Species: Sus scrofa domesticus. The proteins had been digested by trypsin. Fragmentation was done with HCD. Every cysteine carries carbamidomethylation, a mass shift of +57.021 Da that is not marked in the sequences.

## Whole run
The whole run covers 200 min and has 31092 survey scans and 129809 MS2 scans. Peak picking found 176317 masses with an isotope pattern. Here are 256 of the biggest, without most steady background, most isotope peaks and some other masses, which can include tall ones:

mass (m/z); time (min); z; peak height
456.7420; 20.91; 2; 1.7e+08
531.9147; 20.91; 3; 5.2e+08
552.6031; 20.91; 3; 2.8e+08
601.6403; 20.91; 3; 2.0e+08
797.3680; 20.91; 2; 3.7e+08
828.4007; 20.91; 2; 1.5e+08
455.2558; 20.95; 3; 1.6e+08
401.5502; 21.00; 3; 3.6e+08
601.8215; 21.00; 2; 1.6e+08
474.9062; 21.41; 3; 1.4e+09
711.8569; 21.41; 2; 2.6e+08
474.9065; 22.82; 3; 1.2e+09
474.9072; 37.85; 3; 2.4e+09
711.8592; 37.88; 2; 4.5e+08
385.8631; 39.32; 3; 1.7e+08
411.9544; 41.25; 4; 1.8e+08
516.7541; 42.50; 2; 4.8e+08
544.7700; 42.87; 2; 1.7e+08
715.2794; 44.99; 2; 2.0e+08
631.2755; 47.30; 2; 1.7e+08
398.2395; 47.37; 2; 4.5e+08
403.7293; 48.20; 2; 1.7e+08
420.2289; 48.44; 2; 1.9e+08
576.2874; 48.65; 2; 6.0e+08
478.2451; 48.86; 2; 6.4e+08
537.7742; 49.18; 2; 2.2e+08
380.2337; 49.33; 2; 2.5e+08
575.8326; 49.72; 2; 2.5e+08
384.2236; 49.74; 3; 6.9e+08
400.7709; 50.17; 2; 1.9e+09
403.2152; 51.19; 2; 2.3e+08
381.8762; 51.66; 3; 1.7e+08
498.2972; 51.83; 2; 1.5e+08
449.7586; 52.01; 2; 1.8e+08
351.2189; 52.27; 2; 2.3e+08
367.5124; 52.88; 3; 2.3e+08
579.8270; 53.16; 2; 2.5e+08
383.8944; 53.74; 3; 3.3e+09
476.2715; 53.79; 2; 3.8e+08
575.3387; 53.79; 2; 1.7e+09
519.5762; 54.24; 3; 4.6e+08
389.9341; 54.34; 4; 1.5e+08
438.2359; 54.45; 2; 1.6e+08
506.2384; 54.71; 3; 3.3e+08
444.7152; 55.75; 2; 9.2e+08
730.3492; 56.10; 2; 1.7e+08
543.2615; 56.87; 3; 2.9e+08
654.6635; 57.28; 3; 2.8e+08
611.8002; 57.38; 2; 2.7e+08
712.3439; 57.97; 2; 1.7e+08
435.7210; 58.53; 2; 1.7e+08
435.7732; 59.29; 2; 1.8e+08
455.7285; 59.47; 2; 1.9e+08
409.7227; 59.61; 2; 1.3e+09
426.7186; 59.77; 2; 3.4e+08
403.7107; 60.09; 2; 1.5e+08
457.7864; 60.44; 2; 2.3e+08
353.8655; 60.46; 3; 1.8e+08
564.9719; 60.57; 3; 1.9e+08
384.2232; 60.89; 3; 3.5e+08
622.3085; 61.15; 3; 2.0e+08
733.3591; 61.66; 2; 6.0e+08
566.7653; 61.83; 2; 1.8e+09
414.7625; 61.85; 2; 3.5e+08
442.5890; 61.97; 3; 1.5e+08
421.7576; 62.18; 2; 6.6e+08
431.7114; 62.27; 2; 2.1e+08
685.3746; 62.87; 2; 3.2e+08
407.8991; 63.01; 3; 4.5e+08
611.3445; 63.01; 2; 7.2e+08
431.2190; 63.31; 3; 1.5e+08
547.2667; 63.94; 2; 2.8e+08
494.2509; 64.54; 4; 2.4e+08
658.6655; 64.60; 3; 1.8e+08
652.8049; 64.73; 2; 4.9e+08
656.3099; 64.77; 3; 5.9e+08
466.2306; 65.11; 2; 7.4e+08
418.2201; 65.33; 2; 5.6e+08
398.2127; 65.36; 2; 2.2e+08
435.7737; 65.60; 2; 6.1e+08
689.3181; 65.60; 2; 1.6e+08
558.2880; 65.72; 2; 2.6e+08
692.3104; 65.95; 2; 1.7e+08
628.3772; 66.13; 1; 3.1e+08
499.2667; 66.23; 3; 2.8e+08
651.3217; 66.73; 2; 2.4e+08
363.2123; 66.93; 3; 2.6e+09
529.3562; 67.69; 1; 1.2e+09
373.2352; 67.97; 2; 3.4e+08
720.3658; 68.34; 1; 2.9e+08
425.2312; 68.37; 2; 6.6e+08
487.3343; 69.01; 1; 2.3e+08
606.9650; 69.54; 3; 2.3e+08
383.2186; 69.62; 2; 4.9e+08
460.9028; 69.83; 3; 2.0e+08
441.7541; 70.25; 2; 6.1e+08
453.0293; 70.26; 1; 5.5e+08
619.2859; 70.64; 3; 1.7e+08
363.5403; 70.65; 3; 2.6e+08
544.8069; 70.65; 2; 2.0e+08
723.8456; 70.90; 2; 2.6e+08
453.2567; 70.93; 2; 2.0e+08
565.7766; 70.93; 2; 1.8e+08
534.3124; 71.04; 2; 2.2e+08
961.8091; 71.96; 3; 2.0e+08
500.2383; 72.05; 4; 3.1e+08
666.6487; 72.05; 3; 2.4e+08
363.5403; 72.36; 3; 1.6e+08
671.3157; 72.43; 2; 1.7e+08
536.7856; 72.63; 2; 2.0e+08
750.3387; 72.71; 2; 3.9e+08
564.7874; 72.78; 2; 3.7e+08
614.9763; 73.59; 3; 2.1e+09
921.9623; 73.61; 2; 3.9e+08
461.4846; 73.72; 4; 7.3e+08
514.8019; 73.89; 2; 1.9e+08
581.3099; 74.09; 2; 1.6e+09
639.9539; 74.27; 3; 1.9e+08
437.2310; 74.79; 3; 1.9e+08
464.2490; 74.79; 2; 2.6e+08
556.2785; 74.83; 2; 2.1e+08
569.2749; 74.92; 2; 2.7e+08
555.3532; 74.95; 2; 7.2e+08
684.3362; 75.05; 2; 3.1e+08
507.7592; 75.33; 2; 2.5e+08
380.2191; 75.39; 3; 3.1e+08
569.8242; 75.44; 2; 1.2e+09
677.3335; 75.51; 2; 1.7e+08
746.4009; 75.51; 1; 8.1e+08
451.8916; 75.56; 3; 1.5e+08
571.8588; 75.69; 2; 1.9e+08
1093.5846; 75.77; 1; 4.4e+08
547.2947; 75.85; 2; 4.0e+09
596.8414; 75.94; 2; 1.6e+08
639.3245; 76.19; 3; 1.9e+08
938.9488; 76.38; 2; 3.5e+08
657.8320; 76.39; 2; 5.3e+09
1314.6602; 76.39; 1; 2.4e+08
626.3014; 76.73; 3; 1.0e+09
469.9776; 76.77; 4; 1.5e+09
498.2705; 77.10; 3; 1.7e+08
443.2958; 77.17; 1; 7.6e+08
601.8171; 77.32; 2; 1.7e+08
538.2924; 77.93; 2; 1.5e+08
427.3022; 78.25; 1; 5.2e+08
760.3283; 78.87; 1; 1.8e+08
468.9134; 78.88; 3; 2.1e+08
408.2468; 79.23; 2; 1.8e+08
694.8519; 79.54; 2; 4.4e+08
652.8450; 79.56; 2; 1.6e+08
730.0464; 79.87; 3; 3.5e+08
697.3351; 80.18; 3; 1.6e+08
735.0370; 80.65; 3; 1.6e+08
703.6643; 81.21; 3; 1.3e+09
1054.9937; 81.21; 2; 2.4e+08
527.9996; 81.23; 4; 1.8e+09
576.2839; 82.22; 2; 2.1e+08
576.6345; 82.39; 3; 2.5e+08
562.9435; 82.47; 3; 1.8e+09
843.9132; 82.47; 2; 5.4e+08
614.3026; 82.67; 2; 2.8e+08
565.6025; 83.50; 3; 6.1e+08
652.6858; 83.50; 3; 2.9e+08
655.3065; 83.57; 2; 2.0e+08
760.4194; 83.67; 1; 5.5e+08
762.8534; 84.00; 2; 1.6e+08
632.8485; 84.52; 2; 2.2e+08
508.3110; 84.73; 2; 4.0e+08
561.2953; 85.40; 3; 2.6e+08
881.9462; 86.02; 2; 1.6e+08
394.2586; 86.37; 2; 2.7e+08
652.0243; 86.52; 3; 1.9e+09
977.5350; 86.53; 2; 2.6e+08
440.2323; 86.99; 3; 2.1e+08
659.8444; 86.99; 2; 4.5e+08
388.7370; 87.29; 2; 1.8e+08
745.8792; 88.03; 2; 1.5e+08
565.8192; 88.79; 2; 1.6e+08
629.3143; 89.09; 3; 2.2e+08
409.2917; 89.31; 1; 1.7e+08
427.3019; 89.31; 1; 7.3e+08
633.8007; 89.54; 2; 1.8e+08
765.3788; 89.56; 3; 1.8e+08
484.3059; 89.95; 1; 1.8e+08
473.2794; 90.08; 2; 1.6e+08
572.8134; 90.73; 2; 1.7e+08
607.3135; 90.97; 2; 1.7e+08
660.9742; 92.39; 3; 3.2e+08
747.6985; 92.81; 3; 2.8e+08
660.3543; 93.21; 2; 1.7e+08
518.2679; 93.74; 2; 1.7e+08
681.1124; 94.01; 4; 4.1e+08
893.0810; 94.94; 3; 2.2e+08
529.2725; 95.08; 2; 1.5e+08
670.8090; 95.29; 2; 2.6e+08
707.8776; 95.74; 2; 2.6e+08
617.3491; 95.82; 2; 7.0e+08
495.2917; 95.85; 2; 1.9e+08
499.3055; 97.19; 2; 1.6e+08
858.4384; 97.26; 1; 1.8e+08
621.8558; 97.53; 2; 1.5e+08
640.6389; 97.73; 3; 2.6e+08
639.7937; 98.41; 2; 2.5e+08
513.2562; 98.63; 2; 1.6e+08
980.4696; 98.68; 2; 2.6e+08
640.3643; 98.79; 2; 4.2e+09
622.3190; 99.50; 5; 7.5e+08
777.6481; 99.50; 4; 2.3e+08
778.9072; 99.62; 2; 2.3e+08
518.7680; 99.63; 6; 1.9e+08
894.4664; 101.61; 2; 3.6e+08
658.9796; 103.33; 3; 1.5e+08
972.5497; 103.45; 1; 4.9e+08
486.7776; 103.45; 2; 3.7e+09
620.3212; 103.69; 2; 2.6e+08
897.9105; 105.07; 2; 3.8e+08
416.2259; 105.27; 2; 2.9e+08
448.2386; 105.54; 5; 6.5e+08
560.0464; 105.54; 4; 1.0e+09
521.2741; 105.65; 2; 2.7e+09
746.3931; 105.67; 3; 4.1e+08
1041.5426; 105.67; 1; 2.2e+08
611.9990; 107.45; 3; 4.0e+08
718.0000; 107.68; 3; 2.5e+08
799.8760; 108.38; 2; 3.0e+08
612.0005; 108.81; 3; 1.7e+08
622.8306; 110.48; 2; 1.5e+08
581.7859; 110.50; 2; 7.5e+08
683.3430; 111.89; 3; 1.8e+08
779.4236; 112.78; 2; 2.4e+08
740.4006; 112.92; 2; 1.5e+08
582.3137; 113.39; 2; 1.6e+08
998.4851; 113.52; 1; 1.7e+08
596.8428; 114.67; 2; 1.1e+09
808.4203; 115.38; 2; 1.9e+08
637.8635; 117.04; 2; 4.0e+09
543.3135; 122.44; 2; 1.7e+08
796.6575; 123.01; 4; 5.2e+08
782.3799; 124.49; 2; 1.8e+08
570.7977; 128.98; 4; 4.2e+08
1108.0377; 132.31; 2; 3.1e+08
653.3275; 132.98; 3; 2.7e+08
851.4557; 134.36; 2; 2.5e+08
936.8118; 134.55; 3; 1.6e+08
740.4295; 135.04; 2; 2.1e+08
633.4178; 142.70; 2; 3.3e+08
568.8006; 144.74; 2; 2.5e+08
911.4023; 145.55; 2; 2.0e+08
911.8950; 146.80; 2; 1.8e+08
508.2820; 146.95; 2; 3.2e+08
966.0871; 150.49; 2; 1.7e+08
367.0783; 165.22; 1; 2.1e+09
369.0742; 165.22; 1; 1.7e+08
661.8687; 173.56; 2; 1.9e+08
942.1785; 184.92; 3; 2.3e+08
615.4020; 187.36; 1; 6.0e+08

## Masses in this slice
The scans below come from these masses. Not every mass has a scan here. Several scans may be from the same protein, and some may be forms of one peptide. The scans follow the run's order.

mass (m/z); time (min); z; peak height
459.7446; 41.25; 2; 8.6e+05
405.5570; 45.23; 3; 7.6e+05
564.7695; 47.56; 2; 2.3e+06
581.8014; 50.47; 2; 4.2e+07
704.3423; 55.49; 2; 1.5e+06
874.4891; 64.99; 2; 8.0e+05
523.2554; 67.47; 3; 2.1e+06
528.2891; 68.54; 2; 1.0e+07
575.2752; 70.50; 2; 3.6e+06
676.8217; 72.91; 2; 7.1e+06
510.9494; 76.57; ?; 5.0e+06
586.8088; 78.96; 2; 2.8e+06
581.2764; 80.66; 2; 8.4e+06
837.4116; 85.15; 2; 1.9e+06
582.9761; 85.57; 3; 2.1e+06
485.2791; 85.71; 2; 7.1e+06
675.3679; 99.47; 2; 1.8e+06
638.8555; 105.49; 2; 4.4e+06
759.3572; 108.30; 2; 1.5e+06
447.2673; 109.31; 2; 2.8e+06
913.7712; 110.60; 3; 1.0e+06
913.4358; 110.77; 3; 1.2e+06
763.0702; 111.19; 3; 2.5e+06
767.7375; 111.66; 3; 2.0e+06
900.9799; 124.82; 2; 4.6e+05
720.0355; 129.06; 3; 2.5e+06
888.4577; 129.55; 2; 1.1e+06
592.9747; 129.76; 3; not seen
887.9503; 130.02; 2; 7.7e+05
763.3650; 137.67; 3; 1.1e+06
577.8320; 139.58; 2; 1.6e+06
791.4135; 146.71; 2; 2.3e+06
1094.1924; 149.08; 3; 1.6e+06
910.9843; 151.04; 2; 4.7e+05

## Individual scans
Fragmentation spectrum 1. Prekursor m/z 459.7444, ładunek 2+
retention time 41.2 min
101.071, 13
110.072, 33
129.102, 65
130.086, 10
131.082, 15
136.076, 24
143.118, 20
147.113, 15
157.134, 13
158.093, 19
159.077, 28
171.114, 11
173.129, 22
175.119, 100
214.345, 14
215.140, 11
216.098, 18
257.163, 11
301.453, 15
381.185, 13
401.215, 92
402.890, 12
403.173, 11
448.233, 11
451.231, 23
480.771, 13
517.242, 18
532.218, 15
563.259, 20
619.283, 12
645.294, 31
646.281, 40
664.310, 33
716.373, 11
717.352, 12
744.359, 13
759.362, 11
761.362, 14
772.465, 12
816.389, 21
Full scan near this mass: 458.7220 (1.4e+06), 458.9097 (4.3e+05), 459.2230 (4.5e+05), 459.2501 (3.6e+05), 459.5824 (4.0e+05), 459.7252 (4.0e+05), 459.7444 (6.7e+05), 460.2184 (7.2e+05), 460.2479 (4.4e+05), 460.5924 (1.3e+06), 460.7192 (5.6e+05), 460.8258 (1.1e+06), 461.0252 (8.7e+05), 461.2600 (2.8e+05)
Interpretation: RMDELVR 0.45
Source protein: LLGL scribble cell polarity complex component 2 (A0A8D1IVQ8), if the peptide is right
Peak assignments: 175.119 is y1; 403.173 is b3; 532.218 is b4; 645.294 is b5; 744.359 is b6; 158.093 is y1-NH3; 257.163 is y2-NH3; 716.373 is a6; 451.231 is precursor-NH3^2

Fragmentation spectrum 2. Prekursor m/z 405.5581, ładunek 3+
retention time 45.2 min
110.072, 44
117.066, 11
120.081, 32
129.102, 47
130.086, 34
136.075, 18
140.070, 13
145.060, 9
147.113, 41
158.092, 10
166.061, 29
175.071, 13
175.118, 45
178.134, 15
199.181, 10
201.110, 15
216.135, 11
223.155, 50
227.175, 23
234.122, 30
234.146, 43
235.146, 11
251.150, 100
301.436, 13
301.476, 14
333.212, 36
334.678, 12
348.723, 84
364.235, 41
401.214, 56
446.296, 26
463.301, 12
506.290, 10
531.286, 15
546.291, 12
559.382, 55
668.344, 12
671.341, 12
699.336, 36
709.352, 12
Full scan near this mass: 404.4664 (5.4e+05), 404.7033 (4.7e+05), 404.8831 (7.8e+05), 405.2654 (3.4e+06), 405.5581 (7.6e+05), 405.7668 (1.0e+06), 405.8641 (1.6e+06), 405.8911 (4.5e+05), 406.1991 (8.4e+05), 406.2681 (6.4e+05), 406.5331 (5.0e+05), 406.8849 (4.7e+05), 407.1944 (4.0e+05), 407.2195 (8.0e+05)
Interpretation: unassigned

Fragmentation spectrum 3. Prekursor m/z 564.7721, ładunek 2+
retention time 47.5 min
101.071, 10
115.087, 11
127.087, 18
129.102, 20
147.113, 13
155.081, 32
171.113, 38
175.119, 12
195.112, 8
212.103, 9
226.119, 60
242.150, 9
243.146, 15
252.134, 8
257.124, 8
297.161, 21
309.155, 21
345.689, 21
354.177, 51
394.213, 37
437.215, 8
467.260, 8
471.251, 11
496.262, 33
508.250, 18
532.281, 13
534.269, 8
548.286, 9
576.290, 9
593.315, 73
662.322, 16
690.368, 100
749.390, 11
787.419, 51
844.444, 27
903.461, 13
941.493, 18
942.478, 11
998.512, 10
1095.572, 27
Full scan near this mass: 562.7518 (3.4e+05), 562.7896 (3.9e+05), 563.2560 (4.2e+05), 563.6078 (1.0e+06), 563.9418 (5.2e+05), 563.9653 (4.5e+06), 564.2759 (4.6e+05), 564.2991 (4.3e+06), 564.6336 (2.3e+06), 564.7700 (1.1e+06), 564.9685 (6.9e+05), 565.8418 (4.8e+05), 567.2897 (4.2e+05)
Interpretation: VSNNQEYFK 0.35
Source protein: Lipocalin/cytosolic fatty-acid binding domain-containing protein (BBLN, A0A8D1SPS6), if the peptide is right
Peak assignments: 147.113 is y1; 129.102 is y1-H2O; 101.071 is immonium Q

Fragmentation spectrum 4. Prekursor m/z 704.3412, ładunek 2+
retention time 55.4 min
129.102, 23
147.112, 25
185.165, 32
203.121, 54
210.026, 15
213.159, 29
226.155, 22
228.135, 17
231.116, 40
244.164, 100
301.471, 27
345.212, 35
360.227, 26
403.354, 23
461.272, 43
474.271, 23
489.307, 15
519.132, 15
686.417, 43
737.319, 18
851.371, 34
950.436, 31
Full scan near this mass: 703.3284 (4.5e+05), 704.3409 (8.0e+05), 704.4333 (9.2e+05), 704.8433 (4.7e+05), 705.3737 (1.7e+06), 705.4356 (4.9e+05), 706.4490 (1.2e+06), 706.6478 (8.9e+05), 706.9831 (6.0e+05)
Interpretation: VMVQVNTSGEESK 0.90
Source protein: Pyridoxal phosphate homeostasis protein (PLPBP, A0A8D1CGB9)
Peak assignments: 147.112 is y1; 737.319 is y7; 851.371 is y8; 950.436 is y9; 231.116 is b2; 129.102 is y1-H2O; 203.121 is a2

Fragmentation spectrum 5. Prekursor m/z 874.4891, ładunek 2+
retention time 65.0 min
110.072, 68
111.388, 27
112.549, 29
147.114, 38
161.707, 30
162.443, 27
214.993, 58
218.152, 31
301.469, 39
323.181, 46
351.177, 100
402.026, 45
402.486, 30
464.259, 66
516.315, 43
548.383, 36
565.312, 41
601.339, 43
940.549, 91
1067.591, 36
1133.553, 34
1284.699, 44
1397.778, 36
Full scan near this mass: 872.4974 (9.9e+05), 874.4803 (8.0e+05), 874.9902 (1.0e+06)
Interpretation: GGVHLTKDPEVVGQLAK 0.90
Source protein: Succinate--CoA ligase [GDP-forming] subunit beta, mitochondrial (SUCLG2, P53590)
Peak assignments: 147.114 is y1; 218.152 is y2; 516.315 is y5; 940.549 is y9; 1284.699 is y12; 1397.778 is y13; 351.177 is b4; 464.259 is b5; 565.312 is b6; 323.181 is a4; 110.072 is immonium H

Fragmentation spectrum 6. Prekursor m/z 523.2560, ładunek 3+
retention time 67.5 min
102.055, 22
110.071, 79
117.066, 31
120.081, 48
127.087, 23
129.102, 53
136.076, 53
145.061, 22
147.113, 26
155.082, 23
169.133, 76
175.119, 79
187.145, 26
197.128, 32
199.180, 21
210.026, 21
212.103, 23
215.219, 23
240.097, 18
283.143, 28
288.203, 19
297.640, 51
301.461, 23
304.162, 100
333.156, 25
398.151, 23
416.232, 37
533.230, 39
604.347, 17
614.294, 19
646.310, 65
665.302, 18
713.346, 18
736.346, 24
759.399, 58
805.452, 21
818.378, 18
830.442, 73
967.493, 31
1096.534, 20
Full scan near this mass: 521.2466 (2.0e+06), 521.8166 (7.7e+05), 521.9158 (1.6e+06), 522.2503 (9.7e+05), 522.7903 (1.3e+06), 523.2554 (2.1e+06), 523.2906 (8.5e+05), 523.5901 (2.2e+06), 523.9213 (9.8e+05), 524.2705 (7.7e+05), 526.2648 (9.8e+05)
Interpretation: SGPVMEHALLNDER 0.99
Source protein: LLGL scribble cell polarity complex component 2 (A0A8D1IVQ8)
Peak assignments: 175.119 is y1; 304.162 is y2; 533.230 is y4; 646.310 is y5; 759.399 is y6; 830.442 is y7; 967.493 is y8; 1096.534 is y9; 614.294 is y10^2; 145.061 is b2; 117.066 is a2; 127.087 is int GP-CO; 155.082 is int GP; 169.133 is int PV-CO; 197.128 is int PV; 398.151 is int MEH; 665.302 is int PVMEHA; 102.055 is immonium E; 110.071 is immonium H

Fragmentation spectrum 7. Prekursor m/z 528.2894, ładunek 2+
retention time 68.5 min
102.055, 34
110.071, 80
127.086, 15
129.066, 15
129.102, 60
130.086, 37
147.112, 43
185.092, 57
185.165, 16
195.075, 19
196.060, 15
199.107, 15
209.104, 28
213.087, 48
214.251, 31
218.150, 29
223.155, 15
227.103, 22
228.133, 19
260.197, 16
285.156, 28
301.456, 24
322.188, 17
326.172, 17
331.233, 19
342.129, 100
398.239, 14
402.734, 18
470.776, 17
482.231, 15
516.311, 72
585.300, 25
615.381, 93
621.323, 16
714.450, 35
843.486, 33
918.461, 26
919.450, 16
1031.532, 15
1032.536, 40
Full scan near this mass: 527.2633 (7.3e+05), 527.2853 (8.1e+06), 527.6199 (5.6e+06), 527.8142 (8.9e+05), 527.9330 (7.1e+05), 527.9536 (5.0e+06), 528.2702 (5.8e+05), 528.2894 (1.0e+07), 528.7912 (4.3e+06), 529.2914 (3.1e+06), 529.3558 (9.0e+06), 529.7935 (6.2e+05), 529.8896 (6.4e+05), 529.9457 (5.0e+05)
Relative to scan 5, the neutral mass is about 692.40 Da lighter. Recurring here: that scan's y1, y2 and y5.
Interpretation: DPEVVGQLAK 0.99
Source protein: Succinate--CoA ligase [GDP-forming] subunit beta, mitochondrial (SUCLG2, P53590)
Peak assignments: 147.112 is y1; 218.150 is y2; 331.233 is y3; 516.311 is y5; 615.381 is y6; 714.450 is y7; 843.486 is y8; 470.776 is y9^2; 213.087 is b2; 342.129 is b3; 129.102 is y1-H2O; 130.086 is y1-NH3; 195.075 is b2-H2O; 185.092 is a2; 199.107 is int PE-CO; 227.103 is int PE; 285.156 is int VGQ; 326.172 is int PEV; 398.239 is int VGQL; 102.055 is immonium E

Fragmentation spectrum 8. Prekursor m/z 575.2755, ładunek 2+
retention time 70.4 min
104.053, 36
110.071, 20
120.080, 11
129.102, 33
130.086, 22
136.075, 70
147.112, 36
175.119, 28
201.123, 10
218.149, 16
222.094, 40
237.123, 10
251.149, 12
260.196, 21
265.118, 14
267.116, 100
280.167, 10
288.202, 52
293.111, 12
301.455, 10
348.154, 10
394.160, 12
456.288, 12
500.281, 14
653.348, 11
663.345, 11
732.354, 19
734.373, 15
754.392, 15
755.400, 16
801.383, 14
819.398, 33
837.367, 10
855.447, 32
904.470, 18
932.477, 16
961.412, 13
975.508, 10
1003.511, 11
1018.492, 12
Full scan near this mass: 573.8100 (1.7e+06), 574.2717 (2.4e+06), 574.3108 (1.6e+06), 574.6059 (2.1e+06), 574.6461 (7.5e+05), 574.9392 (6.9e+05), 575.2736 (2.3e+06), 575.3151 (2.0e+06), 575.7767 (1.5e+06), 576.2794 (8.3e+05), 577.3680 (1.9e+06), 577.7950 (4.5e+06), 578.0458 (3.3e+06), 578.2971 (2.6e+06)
Interpretation: MYTTTYELK 0.99
Source protein: Lipocalin/cytosolic fatty-acid binding domain-containing protein (BBLN, A0A8D1SPS6)
Peak assignments: 147.112 is y1; 260.196 is y2; 653.348 is y5; 754.392 is y6; 855.447 is y7; 1018.492 is y8; 129.102 is y1-H2O; 130.086 is y1-NH3; 267.116 is a2; 237.123 is int YT-CO; 265.118 is int YT; 293.111 is int YE; 394.160 is int TYE; 104.053 is immonium M; 136.075 is immonium Y

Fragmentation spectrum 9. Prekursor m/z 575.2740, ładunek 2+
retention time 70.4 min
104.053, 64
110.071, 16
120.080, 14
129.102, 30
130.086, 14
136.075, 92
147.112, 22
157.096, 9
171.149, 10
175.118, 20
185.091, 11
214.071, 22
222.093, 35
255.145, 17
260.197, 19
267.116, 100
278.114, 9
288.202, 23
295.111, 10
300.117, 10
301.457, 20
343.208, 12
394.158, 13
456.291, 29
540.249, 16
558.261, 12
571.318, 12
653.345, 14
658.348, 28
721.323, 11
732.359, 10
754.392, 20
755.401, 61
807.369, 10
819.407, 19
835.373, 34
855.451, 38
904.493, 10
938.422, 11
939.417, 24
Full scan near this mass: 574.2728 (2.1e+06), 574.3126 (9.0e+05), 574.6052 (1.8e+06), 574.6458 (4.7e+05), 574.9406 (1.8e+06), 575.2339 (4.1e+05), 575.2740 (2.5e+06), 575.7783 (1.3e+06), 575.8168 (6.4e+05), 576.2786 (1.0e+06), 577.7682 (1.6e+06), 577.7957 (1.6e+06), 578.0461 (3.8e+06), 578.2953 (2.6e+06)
Same precursor as scan 8 and at about the same time. The peaks in common include that scan's y1, y2, y5, y6 and y7.
Interpretation: MYTTTYELK 0.90
Source protein: Lipocalin/cytosolic fatty-acid binding domain-containing protein (BBLN, A0A8D1SPS6)
Peak assignments: 147.112 is y1; 260.197 is y2; 653.345 is y5; 754.392 is y6; 855.451 is y7; 295.111 is b2; 129.102 is y1-H2O; 130.086 is y1-NH3; 267.116 is a2; 394.158 is int TYE; 104.053 is immonium M; 136.075 is immonium Y

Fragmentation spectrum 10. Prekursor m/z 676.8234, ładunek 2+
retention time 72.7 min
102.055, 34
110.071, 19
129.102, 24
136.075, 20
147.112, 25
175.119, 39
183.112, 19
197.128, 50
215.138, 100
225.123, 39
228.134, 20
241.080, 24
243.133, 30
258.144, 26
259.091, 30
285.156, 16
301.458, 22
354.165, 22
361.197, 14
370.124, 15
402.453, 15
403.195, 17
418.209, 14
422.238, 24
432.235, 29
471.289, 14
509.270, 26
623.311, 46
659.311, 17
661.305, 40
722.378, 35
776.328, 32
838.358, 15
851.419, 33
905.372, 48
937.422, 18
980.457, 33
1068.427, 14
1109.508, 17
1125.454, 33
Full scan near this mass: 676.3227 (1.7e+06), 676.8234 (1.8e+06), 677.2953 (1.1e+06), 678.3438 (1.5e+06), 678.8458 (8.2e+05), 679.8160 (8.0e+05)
Interpretation: ELEEEVNSFQK via the M+1 peak 0.99
Source protein: Septin 11 (SEPTIN11, A0A8D1KWE4)
Peak assignments: 147.112 is y1; 422.238 is y3; 509.270 is y4; 623.311 is y5; 722.378 is y6; 851.419 is y7; 980.457 is y8; 1109.508 is y9; 243.133 is b2; 129.102 is y1-H2O; 258.144 is y2-NH3; 225.123 is b2-H2O; 354.165 is b3-H2O; 102.055 is a1; 215.138 is a2; 241.080 is int EE-H2O; 259.091 is int EE

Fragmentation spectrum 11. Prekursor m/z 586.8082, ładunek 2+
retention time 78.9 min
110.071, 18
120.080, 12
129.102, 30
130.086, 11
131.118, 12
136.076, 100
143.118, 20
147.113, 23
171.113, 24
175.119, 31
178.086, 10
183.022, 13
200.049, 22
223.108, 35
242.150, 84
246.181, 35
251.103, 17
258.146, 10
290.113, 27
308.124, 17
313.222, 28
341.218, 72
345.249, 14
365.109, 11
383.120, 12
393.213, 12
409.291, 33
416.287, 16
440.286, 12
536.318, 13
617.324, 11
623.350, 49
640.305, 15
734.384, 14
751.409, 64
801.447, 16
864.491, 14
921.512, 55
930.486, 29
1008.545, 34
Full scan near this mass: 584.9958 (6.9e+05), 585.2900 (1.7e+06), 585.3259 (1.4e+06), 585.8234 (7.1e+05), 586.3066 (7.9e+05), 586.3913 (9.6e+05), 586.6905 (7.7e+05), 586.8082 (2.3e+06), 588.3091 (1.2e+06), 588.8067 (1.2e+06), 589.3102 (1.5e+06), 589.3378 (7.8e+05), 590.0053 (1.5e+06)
Interpretation: YSGLQSYVVR via the M+1 peak 0.99
Source protein: Lipocalin/cytosolic fatty-acid binding domain-containing protein (BBLN, A0A8D1SPS6)
Peak assignments: 175.119 is y1; 536.318 is y4; 623.350 is y5; 751.409 is y6; 864.491 is y7; 921.512 is y8; 1008.545 is y9; 251.103 is b2; 308.124 is b3; 734.384 is y6-NH3; 290.113 is b3-H2O; 223.108 is a2; 143.118 is int GL-CO; 171.113 is int GL; 242.150 is int LQ; 258.146 is int SGL; 136.076 is immonium Y

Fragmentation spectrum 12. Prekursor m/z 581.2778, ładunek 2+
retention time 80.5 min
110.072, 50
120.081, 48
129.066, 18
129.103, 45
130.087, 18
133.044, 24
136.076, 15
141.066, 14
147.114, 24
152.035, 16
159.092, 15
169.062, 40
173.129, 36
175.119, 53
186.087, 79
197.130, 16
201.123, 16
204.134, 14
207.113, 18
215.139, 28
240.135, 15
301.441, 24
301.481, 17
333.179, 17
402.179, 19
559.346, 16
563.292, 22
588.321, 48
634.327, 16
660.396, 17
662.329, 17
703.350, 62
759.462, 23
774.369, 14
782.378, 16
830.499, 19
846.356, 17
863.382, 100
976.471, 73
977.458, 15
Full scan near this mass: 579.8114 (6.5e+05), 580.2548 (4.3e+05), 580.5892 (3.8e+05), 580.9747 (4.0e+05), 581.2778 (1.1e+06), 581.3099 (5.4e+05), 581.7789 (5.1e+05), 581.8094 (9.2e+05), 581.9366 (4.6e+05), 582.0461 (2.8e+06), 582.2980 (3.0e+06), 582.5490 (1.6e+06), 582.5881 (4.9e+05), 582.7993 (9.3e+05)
Interpretation: GQLCDNWIR 0.99
Source protein: Lipocalin/cytosolic fatty-acid binding domain-containing protein (BBLN, A0A8D1SPS6)
Peak assignments: 175.119 is y1; 588.321 is y4; 703.350 is y5; 863.382 is y6; 976.471 is y7; 186.087 is b2; 846.356 is y6-NH3; 169.062 is b2-NH3; 402.179 is int QLC; 133.044 is immonium C(cam); 159.092 is immonium W

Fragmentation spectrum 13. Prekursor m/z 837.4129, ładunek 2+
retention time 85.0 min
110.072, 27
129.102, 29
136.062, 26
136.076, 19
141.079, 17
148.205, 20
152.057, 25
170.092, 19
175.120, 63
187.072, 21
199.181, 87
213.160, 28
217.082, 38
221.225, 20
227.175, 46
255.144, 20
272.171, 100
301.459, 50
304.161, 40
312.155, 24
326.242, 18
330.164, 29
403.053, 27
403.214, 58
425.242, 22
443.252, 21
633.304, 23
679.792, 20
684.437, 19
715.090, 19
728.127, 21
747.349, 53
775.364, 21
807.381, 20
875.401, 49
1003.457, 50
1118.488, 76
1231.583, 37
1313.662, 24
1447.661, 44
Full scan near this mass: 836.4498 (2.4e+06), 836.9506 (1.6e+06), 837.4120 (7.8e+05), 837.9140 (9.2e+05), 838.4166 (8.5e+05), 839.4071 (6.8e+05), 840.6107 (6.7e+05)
Interpretation: LLSELDQQNTEMPR 0.99
Source protein: Double-stranded RNA-binding protein Staufen homolog 1 (STAU1, A0A8D1FYP1)
Peak assignments: 175.120 is y1; 272.171 is y2; 403.214 is y3; 633.304 is y5; 747.349 is y6; 875.401 is y7; 1003.457 is y8; 1118.488 is y9; 1231.583 is y10; 1447.661 is y12; 227.175 is b2; 443.252 is b4; 255.144 is y2-NH3; 425.242 is b4-H2O; 199.181 is a2; 217.082 is int SE

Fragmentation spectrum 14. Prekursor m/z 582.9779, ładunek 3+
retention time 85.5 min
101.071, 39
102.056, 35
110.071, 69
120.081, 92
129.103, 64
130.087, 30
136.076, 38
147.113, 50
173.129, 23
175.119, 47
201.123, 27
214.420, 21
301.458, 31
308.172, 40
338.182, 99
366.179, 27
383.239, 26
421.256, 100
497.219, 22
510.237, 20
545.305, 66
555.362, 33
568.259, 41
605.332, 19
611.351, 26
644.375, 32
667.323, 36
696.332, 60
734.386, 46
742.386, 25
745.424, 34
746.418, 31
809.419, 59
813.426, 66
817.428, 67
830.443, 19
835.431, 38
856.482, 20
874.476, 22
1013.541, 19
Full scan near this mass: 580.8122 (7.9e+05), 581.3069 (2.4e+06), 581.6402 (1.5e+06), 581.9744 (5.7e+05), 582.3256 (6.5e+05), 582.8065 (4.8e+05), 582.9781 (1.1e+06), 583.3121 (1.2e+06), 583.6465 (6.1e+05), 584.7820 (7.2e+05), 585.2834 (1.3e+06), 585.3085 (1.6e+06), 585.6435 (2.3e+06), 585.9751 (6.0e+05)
Interpretation: HGLLPSETVAMVEHVK 0.99
Source protein: Pyridoxal phosphate homeostasis protein (PLPBP, A0A8D1CGB9)
Peak assignments: 147.113 is y1; 383.239 is y3; 611.351 is y5; 742.386 is y6; 813.426 is y7; 1013.541 is y9; 308.172 is b3; 421.256 is b4; 605.332 is b6; 734.386 is b7; 835.431 is b8; 129.103 is y1-H2O; 130.087 is y1-NH3; 817.428 is b8-H2O; 366.179 is int VEH; 497.219 is int MVEH; 102.056 is immonium E; 110.071 is immonium H

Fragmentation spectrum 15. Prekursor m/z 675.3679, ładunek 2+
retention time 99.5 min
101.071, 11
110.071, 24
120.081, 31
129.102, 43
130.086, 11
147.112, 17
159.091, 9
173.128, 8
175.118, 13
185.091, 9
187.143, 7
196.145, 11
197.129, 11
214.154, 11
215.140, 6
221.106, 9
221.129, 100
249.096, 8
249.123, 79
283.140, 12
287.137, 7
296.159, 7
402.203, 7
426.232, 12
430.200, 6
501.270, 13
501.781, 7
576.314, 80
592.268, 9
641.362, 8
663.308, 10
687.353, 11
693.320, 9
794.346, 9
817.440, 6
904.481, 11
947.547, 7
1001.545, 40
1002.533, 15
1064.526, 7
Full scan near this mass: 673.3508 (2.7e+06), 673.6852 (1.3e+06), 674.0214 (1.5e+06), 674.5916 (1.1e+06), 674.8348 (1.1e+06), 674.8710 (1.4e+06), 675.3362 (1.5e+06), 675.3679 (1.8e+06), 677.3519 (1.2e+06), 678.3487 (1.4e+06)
Interpretation: TFVPSLQPGQFK via the M+1 peak 0.99
Source protein: Lipocalin/cytosolic fatty-acid binding domain-containing protein (BBLN, A0A8D1SPS6)
Peak assignments: 147.112 is y1; 576.314 is y5; 817.440 is y7; 904.481 is y8; 1001.545 is y9; 501.270 is y9^2; 249.123 is b2; 129.102 is y1-H2O; 130.086 is y1-NH3; 687.353 is y6-NH3; 221.129 is a2; 185.091 is int PS; 197.129 is int VP; 283.140 is int QPG; 426.232 is int PSLQ; 101.071 is immonium Q; 120.081 is immonium F

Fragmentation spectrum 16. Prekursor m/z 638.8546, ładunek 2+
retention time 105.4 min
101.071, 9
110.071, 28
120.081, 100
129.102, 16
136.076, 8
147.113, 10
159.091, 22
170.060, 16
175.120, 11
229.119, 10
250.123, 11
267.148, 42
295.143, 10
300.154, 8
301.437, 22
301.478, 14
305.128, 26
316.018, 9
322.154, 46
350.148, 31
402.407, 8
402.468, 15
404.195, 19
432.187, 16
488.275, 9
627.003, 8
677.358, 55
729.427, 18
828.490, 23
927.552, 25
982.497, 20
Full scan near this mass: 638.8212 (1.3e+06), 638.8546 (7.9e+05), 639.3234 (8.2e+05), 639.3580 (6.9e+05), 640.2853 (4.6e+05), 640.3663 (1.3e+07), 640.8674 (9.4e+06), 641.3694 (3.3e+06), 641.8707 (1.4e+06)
Interpretation: WYVVGLAGNAVK 0.90
Source protein: Lipocalin/cytosolic fatty-acid binding domain-containing protein (BBLN, A0A8D1SPS6)
Peak assignments: 147.113 is y1; 488.275 is y5; 729.427 is y8; 828.490 is y9; 927.552 is y10; 350.148 is b2; 129.102 is y1-H2O; 322.154 is a2; 136.076 is immonium Y; 159.091 is immonium W

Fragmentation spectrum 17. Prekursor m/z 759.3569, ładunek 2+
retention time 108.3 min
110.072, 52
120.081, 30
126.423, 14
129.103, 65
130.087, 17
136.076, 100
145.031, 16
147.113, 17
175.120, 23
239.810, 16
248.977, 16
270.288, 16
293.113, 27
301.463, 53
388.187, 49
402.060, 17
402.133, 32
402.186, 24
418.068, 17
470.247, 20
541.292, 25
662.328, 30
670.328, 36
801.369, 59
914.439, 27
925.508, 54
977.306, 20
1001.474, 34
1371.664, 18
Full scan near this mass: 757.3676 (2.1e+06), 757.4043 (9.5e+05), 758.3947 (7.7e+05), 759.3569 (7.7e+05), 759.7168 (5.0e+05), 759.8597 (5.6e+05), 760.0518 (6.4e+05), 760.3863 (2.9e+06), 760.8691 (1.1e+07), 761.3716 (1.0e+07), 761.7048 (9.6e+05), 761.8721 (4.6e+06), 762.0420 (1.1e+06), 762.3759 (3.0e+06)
Interpretation: (-17.03)-QLYESLMEAHASR 0.99
Source protein: Protein MIX23 (MIX23, A0A8D1ZVU0)
Peak assignments: 175.120 is y1; 470.247 is y4; 541.292 is y5; 670.328 is y6; 801.369 is y7; 914.439 is y8; 1001.474 is y9; 388.187 is b3; 293.113 is int YE; 110.072 is immonium H; 136.076 is immonium Y

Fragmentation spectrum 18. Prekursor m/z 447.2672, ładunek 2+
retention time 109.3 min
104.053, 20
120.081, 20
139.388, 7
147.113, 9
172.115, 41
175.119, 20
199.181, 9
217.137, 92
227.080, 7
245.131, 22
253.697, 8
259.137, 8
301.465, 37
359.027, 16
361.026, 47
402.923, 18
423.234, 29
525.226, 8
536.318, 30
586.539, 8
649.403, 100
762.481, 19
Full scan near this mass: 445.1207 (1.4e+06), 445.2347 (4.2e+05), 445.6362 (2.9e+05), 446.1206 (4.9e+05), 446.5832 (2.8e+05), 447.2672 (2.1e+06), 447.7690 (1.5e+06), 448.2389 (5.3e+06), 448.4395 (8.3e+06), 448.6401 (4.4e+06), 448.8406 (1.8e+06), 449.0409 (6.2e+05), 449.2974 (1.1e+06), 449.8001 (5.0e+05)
Interpretation: MILLFTR 0.99
Source protein: GTPase, IMAP family member 4 (GIMAP4, A0A8D0I2N2)
Peak assignments: 175.119 is y1; 423.234 is y3; 536.318 is y4; 649.403 is y5; 762.481 is y6; 245.131 is b2; 259.137 is y2-NH3; 217.137 is a2; 104.053 is immonium M; 120.081 is immonium F

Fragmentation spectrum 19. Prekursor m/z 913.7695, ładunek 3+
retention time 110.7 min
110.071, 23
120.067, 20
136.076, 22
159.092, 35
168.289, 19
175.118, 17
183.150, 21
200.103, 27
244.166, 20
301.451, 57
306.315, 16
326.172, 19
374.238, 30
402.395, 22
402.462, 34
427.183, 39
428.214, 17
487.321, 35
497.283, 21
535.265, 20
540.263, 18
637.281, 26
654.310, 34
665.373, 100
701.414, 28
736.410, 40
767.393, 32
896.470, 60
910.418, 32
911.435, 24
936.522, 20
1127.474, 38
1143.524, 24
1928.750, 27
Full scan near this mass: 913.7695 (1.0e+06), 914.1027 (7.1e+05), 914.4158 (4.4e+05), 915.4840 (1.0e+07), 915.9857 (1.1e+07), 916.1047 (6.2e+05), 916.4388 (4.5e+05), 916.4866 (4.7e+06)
Interpretation: QNTHFSTMEWPIDGGTSLAPAPPQR via the M+1 peak 0.80; else QN(+0.98)THFSTMEWPIDGGTSLAPAPPQR 0.05
Source protein: LLGL scribble cell polarity complex component 2 (A0A8D1IVQ8)
Peak assignments (top candidate): 175.118 is y1; 497.283 is y4; 665.373 is y6; 736.410 is y7; 936.522 is y9; 326.172 is int PID; 110.071 is immonium H; 159.092 is immonium W

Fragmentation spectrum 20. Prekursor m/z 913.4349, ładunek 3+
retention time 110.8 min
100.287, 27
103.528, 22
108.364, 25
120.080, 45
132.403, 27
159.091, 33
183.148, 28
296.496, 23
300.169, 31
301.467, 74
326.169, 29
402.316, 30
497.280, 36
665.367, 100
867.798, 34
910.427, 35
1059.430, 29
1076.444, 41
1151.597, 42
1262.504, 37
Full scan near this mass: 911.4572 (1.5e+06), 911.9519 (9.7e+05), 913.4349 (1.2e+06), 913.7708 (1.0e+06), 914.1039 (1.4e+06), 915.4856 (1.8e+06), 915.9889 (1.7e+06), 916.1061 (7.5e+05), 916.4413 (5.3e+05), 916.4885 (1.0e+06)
Interpretation: QNTHFSTMEWPIDGGTSLAPAPPQR 0.60
Source protein: LLGL scribble cell polarity complex component 2 (A0A8D1IVQ8), if the peptide is right
Peak assignments: 497.280 is y4; 665.367 is y6; 1151.597 is y12; 1076.444 is b9; 1262.504 is b10; 1059.430 is b9-NH3; 326.169 is int PID; 120.080 is immonium F; 159.091 is immonium W

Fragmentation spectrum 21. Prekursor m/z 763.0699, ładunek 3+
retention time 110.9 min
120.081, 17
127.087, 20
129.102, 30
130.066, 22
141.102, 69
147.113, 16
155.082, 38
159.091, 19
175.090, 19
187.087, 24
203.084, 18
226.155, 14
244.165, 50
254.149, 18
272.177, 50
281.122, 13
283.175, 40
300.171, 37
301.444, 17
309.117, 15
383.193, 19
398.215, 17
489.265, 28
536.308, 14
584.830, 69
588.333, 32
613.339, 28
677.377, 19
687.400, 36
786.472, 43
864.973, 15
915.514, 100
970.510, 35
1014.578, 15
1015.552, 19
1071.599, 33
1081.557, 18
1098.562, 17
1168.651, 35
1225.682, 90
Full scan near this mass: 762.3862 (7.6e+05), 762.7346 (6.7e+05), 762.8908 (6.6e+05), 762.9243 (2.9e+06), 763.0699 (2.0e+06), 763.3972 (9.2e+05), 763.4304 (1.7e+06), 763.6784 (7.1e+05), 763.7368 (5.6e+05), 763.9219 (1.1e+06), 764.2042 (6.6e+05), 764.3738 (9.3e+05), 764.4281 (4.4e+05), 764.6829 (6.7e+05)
Interpretation: MAENLGFLGPLQNQAADQIKK via the M+1 peak 0.60
Source protein: Succinate--CoA ligase [GDP-forming] subunit beta, mitochondrial (SUCLG2, P53590), if the peptide is right
Peak assignments: 147.113 is y1; 1015.552 is y9; 677.377 is y12^2; 203.084 is b2; 129.102 is y1-H2O; 175.090 is a2; 120.081 is immonium F

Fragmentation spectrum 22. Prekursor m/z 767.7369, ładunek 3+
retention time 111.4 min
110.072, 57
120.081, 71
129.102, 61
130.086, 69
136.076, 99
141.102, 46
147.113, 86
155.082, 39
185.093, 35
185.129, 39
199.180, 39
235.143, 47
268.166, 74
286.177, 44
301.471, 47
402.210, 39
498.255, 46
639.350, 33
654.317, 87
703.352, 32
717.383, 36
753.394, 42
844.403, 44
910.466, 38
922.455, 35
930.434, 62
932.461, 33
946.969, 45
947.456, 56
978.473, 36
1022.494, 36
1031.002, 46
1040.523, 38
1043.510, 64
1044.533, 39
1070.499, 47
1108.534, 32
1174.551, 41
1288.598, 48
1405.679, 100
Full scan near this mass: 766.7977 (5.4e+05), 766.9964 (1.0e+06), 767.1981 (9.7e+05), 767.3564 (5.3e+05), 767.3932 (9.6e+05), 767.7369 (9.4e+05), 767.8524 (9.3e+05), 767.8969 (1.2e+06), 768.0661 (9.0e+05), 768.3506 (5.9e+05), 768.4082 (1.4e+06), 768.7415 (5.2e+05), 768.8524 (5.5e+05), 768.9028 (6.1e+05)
Interpretation: LATLPATLDPAEYDISPETRK 0.90
Source protein: NADH dehydrogenase [ubiquinone] 1 beta subcomplex subunit 4 (NDUFB4, A0A8D1I4J9)
Peak assignments: 147.113 is y1; 717.383 is y6; 703.352 is y12^2; 185.129 is b2; 286.177 is b3; 129.102 is y1-H2O; 130.086 is y1-NH3; 268.166 is b3-H2O; 498.255 is int PATLD; 136.076 is immonium Y

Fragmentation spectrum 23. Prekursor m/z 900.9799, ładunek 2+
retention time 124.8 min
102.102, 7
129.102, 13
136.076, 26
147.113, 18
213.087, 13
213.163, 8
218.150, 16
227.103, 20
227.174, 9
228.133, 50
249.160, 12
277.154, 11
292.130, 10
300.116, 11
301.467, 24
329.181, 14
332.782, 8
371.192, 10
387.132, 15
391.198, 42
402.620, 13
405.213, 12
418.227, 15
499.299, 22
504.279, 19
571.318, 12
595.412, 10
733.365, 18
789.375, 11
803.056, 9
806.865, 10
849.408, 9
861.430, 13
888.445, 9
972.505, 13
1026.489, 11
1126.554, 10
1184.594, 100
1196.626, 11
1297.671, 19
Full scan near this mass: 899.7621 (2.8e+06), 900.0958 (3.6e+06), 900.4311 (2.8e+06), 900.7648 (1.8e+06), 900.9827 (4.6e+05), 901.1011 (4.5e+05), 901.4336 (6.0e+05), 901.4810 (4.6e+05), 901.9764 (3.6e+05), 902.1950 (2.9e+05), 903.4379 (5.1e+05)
Interpretation: VQYLLPDGSTLDVGPAR 0.90
Source protein: a variant or close relative of Alpha-centractin (ACTR1A, F2Z5G5)
Peak assignments: 499.299 is y5; 972.505 is y10; 1184.594 is y12; 1297.671 is y13; 228.133 is b2; 391.198 is b3; 504.279 is b4; 213.087 is int PD; 227.174 is int LL; 249.160 is int YL-CO; 277.154 is int YL; 292.130 is int QY; 405.213 is int QYL; 136.076 is immonium Y

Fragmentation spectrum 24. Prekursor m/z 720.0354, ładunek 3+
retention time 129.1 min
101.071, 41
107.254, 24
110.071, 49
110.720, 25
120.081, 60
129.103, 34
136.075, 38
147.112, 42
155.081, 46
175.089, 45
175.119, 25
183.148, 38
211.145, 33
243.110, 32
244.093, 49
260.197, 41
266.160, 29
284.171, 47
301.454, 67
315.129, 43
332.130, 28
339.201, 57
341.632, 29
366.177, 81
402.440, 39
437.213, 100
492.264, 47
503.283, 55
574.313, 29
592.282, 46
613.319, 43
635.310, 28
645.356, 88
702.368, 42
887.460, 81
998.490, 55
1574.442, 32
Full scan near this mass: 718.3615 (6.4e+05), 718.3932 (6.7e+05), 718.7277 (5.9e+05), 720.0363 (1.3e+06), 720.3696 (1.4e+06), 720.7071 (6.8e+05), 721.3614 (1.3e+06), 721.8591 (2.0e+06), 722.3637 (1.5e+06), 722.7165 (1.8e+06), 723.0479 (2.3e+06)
Interpretation: MAENLGFLGPLQNQAADQIK 0.90
Source protein: Succinate--CoA ligase [GDP-forming] subunit beta, mitochondrial (SUCLG2, P53590)
Peak assignments: 147.112 is y1; 260.197 is y2; 503.283 is y4; 574.313 is y5; 645.356 is y6; 887.460 is y8; 613.319 is y11^2; 332.130 is b3; 129.103 is y1-H2O; 998.490 is y9-NH3; 175.089 is a2; 315.129 is int AEN; 339.201 is int PLQ; 101.071 is immonium Q; 120.081 is immonium F

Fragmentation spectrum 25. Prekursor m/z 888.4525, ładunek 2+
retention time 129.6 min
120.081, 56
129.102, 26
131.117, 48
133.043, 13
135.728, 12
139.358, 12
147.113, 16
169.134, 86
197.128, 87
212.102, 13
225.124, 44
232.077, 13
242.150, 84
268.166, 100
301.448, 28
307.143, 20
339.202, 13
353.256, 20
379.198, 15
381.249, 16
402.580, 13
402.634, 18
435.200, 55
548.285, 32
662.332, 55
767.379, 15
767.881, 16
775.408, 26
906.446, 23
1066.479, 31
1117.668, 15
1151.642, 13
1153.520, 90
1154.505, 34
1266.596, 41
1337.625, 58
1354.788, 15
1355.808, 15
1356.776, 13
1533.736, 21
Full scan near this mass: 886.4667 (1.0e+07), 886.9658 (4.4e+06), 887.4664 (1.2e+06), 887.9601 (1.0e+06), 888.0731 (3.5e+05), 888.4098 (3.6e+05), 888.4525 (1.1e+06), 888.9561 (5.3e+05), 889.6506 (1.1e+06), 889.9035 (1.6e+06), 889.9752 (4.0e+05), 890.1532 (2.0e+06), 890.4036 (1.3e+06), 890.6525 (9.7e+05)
Interpretation: LQPVALSCMLNIGACK via the M+1 peak 0.99
Source protein: Peptidyl-prolyl cis-trans isomerase D (PPID, A0A4X1TWD6)
Peak assignments: 147.113 is y1; 307.143 is y2; 435.200 is y4; 548.285 is y5; 662.332 is y6; 775.408 is y7; 906.446 is y8; 1066.479 is y9; 1153.520 is y10; 1266.596 is y11; 1337.625 is y12; 1533.736 is y14; 767.379 is y14^2; 242.150 is b2; 339.202 is b3; 129.102 is y1-H2O; 225.124 is b2-NH3; 169.134 is int PV-CO; 197.128 is int PV; 268.166 is int PVA; 381.249 is int PVAL; 133.043 is immonium C(cam); 767.881 is y14^2 isotope

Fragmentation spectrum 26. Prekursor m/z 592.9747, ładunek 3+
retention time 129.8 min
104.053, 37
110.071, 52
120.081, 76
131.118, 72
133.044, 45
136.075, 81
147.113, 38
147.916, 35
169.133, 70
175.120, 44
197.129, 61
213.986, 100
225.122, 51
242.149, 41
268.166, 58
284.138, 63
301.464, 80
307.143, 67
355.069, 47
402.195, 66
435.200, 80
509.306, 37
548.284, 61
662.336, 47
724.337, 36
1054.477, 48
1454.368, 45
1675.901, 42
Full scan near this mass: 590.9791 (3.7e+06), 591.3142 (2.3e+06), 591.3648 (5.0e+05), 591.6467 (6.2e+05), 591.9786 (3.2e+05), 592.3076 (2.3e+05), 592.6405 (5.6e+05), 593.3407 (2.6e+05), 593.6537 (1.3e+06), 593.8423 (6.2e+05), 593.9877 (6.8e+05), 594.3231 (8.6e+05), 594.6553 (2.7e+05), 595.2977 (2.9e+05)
Interpretation: LQPVALSCMLNIGACK via the M+2 peak 0.90
Source protein: Peptidyl-prolyl cis-trans isomerase D (PPID, A0A4X1TWD6)
Peak assignments: 147.113 is y1; 307.143 is y2; 435.200 is y4; 548.284 is y5; 242.149 is b2; 509.306 is b5; 225.122 is b2-NH3; 268.166 is int PVA; 104.053 is immonium M; 133.044 is immonium C(cam)

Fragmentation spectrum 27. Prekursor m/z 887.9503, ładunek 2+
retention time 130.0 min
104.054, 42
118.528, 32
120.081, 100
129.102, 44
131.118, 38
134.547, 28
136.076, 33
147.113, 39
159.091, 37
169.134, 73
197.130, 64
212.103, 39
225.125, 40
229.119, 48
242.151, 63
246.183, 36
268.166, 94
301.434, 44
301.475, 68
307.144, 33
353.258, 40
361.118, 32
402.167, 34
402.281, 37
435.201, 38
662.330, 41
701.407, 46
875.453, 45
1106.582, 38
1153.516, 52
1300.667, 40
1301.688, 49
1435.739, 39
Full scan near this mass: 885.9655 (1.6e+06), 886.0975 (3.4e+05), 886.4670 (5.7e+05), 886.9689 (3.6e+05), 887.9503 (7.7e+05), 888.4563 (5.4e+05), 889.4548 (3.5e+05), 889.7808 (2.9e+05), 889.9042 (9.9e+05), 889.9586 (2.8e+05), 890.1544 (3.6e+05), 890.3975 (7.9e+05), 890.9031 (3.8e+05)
Interpretation: LQPVALSCMLNIGACK 0.90
Source protein: Peptidyl-prolyl cis-trans isomerase D (PPID, A0A4X1TWD6)
Peak assignments: 147.113 is y1; 307.144 is y2; 435.201 is y4; 662.330 is y6; 1153.516 is y10; 242.151 is b2; 129.102 is y1-H2O; 225.125 is b2-NH3; 268.166 is int PVA; 104.054 is immonium M

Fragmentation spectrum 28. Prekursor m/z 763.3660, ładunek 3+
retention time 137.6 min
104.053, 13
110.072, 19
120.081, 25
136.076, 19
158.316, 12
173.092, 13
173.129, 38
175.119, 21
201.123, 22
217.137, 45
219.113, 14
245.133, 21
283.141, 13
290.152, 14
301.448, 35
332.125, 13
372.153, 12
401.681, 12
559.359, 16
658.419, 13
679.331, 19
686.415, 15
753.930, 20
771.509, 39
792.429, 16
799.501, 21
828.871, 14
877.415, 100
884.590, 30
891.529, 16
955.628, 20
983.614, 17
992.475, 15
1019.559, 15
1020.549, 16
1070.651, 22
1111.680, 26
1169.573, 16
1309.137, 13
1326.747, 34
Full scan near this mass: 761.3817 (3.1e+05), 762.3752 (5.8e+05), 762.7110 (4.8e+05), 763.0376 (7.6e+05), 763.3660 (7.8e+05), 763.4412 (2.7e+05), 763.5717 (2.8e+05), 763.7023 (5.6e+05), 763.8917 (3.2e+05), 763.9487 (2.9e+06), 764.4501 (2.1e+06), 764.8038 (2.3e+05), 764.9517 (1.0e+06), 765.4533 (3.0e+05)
Interpretation: MLFAAPPSSTYEEALGYFHR via the M+1 peak 0.90
Source protein: Regulator of microtubule dynamics protein 1 (RMDN1, A0A8D1TV70)
Peak assignments: 175.119 is y1; 679.331 is y5; 792.429 is y6; 992.475 is y8; 828.871 is y14^2; 877.415 is y15^2; 245.133 is b2; 217.137 is a2; 290.152 is int FAA; 104.053 is immonium M; 110.072 is immonium H; 120.081 is immonium F; 136.076 is immonium Y

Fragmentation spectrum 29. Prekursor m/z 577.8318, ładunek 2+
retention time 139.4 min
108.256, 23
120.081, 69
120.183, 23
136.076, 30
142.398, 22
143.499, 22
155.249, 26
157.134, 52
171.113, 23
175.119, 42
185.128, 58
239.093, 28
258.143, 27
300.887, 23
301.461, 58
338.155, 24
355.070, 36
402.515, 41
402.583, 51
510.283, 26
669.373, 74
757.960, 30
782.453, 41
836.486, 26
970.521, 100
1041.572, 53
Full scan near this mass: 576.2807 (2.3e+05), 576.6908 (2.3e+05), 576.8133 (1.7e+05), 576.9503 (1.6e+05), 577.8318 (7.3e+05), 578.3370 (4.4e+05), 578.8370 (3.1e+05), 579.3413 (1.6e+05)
Interpretation: IASTLFSLFR 0.99
Source protein: GTPase, IMAP family member 4 (GIMAP4, A0A8D0I2N2)
Peak assignments: 175.119 is y1; 669.373 is y5; 782.453 is y6; 1041.572 is y9; 185.128 is b2; 157.134 is a2; 120.081 is immonium F

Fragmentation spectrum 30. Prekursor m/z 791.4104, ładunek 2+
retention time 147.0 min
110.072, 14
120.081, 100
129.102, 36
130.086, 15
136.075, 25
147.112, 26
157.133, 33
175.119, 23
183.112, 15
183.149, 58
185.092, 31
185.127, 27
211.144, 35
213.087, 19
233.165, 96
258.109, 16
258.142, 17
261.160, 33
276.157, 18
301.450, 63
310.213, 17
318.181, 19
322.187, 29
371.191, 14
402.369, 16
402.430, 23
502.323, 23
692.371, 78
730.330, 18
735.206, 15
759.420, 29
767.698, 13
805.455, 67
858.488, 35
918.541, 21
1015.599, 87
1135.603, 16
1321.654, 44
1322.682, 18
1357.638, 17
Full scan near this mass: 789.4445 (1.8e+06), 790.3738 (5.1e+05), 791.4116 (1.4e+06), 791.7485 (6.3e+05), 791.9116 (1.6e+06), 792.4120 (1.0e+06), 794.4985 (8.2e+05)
Interpretation: IFGENYVQELLEK 0.99
Source protein: Pyridoxal phosphate homeostasis protein (PLPBP, A0A8D1CGB9)
Peak assignments: 147.112 is y1; 276.157 is y2; 502.323 is y4; 759.420 is y6; 858.488 is y7; 1135.603 is y9; 1321.654 is y11; 261.160 is b2; 318.181 is b3; 129.102 is y1-H2O; 130.086 is y1-NH3; 258.142 is y2-H2O; 233.165 is a2; 371.191 is int QEL; 120.081 is immonium F; 136.075 is immonium Y

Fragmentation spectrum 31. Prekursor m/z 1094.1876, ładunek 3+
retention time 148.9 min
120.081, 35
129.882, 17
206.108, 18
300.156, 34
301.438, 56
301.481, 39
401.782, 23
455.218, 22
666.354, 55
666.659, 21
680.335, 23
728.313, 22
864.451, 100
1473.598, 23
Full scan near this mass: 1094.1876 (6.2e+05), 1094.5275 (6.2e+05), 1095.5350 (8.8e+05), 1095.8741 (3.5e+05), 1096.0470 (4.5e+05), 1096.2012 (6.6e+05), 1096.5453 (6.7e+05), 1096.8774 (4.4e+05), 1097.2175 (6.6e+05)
Interpretation: EGLLSMANAGCNTN(+0.98)GSQFFITTVPTPHLDGK via the M+2 peak 0.40; else EGLLSMAN(+0.98)AGCNTNGSQFFITTVPTPHLDGK via the M+2 peak 0.10; else EGLLSMANAGCN(+0.98)TNGSQFFITTVPTPHLDGK via the M+2 peak 0.05
Source protein: Peptidyl-prolyl cis-trans isomerase D (PPID, A0A4X1TWD6), if the peptide is right
Peak assignments (top candidate): 666.354 is y6; 864.451 is y8; 300.156 is b3; 1473.598 is b15-H2O; 120.081 is immonium F

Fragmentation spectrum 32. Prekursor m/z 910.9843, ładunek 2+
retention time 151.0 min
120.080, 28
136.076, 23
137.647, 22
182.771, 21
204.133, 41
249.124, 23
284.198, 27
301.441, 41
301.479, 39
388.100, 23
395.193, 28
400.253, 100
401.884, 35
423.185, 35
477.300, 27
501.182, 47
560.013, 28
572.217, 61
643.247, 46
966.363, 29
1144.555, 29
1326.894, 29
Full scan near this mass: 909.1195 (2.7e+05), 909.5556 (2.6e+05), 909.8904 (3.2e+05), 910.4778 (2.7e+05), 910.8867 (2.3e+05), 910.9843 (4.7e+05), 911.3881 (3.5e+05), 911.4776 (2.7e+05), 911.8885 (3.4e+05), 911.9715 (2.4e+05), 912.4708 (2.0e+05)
Interpretation: no confident match

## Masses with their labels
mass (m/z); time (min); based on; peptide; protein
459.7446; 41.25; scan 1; RMDELVR (only a guess); LLGL scribble cell polarity complex component 2 (A0A8D1IVQ8), if the peptide is right
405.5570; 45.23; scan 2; unknown; -
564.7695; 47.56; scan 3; VSNNQEYFK (only a guess); BBLN, if the peptide is right
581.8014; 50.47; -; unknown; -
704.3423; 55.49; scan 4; VMVQVNTSGEESK; PLPBP
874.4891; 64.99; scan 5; GGVHLTKDPEVVGQLAK; SUCLG2
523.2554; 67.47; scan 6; SGPVMEHALLNDER; LLGL scribble cell polarity complex component 2 (A0A8D1IVQ8)
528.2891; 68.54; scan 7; DPEVVGQLAK; SUCLG2
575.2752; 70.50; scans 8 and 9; MYTTTYELK; BBLN
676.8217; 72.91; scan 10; ELEEEVNSFQK via the M+1 peak; SEPTIN11
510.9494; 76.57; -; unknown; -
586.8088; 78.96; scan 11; YSGLQSYVVR via the M+1 peak; BBLN
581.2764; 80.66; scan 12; GQLCDNWIR; BBLN
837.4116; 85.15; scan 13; LLSELDQQNTEMPR; STAU1
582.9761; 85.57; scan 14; HGLLPSETVAMVEHVK; PLPBP
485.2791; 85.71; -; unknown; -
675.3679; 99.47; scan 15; TFVPSLQPGQFK via the M+1 peak; BBLN
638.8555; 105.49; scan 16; WYVVGLAGNAVK; BBLN
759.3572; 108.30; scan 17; (-17.03)-QLYESLMEAHASR; MIX23
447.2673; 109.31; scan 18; MILLFTR; GIMAP4
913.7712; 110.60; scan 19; QNTHFSTMEWPIDGGTSLAPAPPQR via the M+1 peak (uncertain); LLGL scribble cell polarity complex component 2 (A0A8D1IVQ8)
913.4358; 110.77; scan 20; QNTHFSTMEWPIDGGTSLAPAPPQR (uncertain); LLGL scribble cell polarity complex component 2 (A0A8D1IVQ8), if the peptide is right
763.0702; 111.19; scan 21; MAENLGFLGPLQNQAADQIKK via the M+1 peak (uncertain); SUCLG2, if the peptide is right
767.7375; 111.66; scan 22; LATLPATLDPAEYDISPETRK; NDUFB4
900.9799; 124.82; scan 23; VQYLLPDGSTLDVGPAR; a variant or close relative of ACTR1A
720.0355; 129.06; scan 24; MAENLGFLGPLQNQAADQIK; SUCLG2
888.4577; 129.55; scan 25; LQPVALSCMLNIGACK via the M+1 peak; PPID
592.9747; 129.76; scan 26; LQPVALSCMLNIGACK via the M+2 peak; PPID
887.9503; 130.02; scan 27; LQPVALSCMLNIGACK; PPID
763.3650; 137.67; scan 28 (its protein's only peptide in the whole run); MLFAAPPSSTYEEALGYFHR via the M+1 peak; RMDN1 (rests on one peptide)
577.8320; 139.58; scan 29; IASTLFSLFR; GIMAP4
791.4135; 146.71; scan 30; IFGENYVQELLEK; PLPBP
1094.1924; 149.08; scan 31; EGLLSMANAGCNTN(+0.98)GSQFFITTVPTPHLDGK via the M+2 peak (only a guess); PPID, if the peptide is right
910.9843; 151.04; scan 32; unknown; -

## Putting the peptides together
- Scans 4, 14 and 30: 3 peptides of Pyridoxal phosphate homeostasis protein (PLPBP, A0A8D1CGB9). These scans cover residues 64-76 and 141-169 of its 275 residues.
- Scans 5, 7 and 24: 3 peptides of Succinate--CoA ligase [GDP-forming] subunit beta, mitochondrial (SUCLG2, P53590). These scans cover residues 103-119 and 208-227 of its 433 residues. Scan 21 may belong here too.
- Scans 6 and 19: 2 peptides of LLGL scribble cell polarity complex component 2 (A0A8D1IVQ8). These scans cover residues 589-613 and 1151-1164 of its 1200 residues. Scans 1 and 20 may belong here too.
- Scans 8, 9, 11, 12, 15 and 16: 5 peptides of Lipocalin/cytosolic fatty-acid binding domain-containing protein (BBLN, A0A8D1SPS6). These scans cover residues 131-142, 151-159, 173-193 and 200-209 of its 425 residues. Scan 3 may belong here too.
- Scans 18 and 29: 2 peptides of GTPase, IMAP family member 4 (GIMAP4, A0A8D0I2N2). These scans cover residues 148-154 and 312-321 of its 322 residues.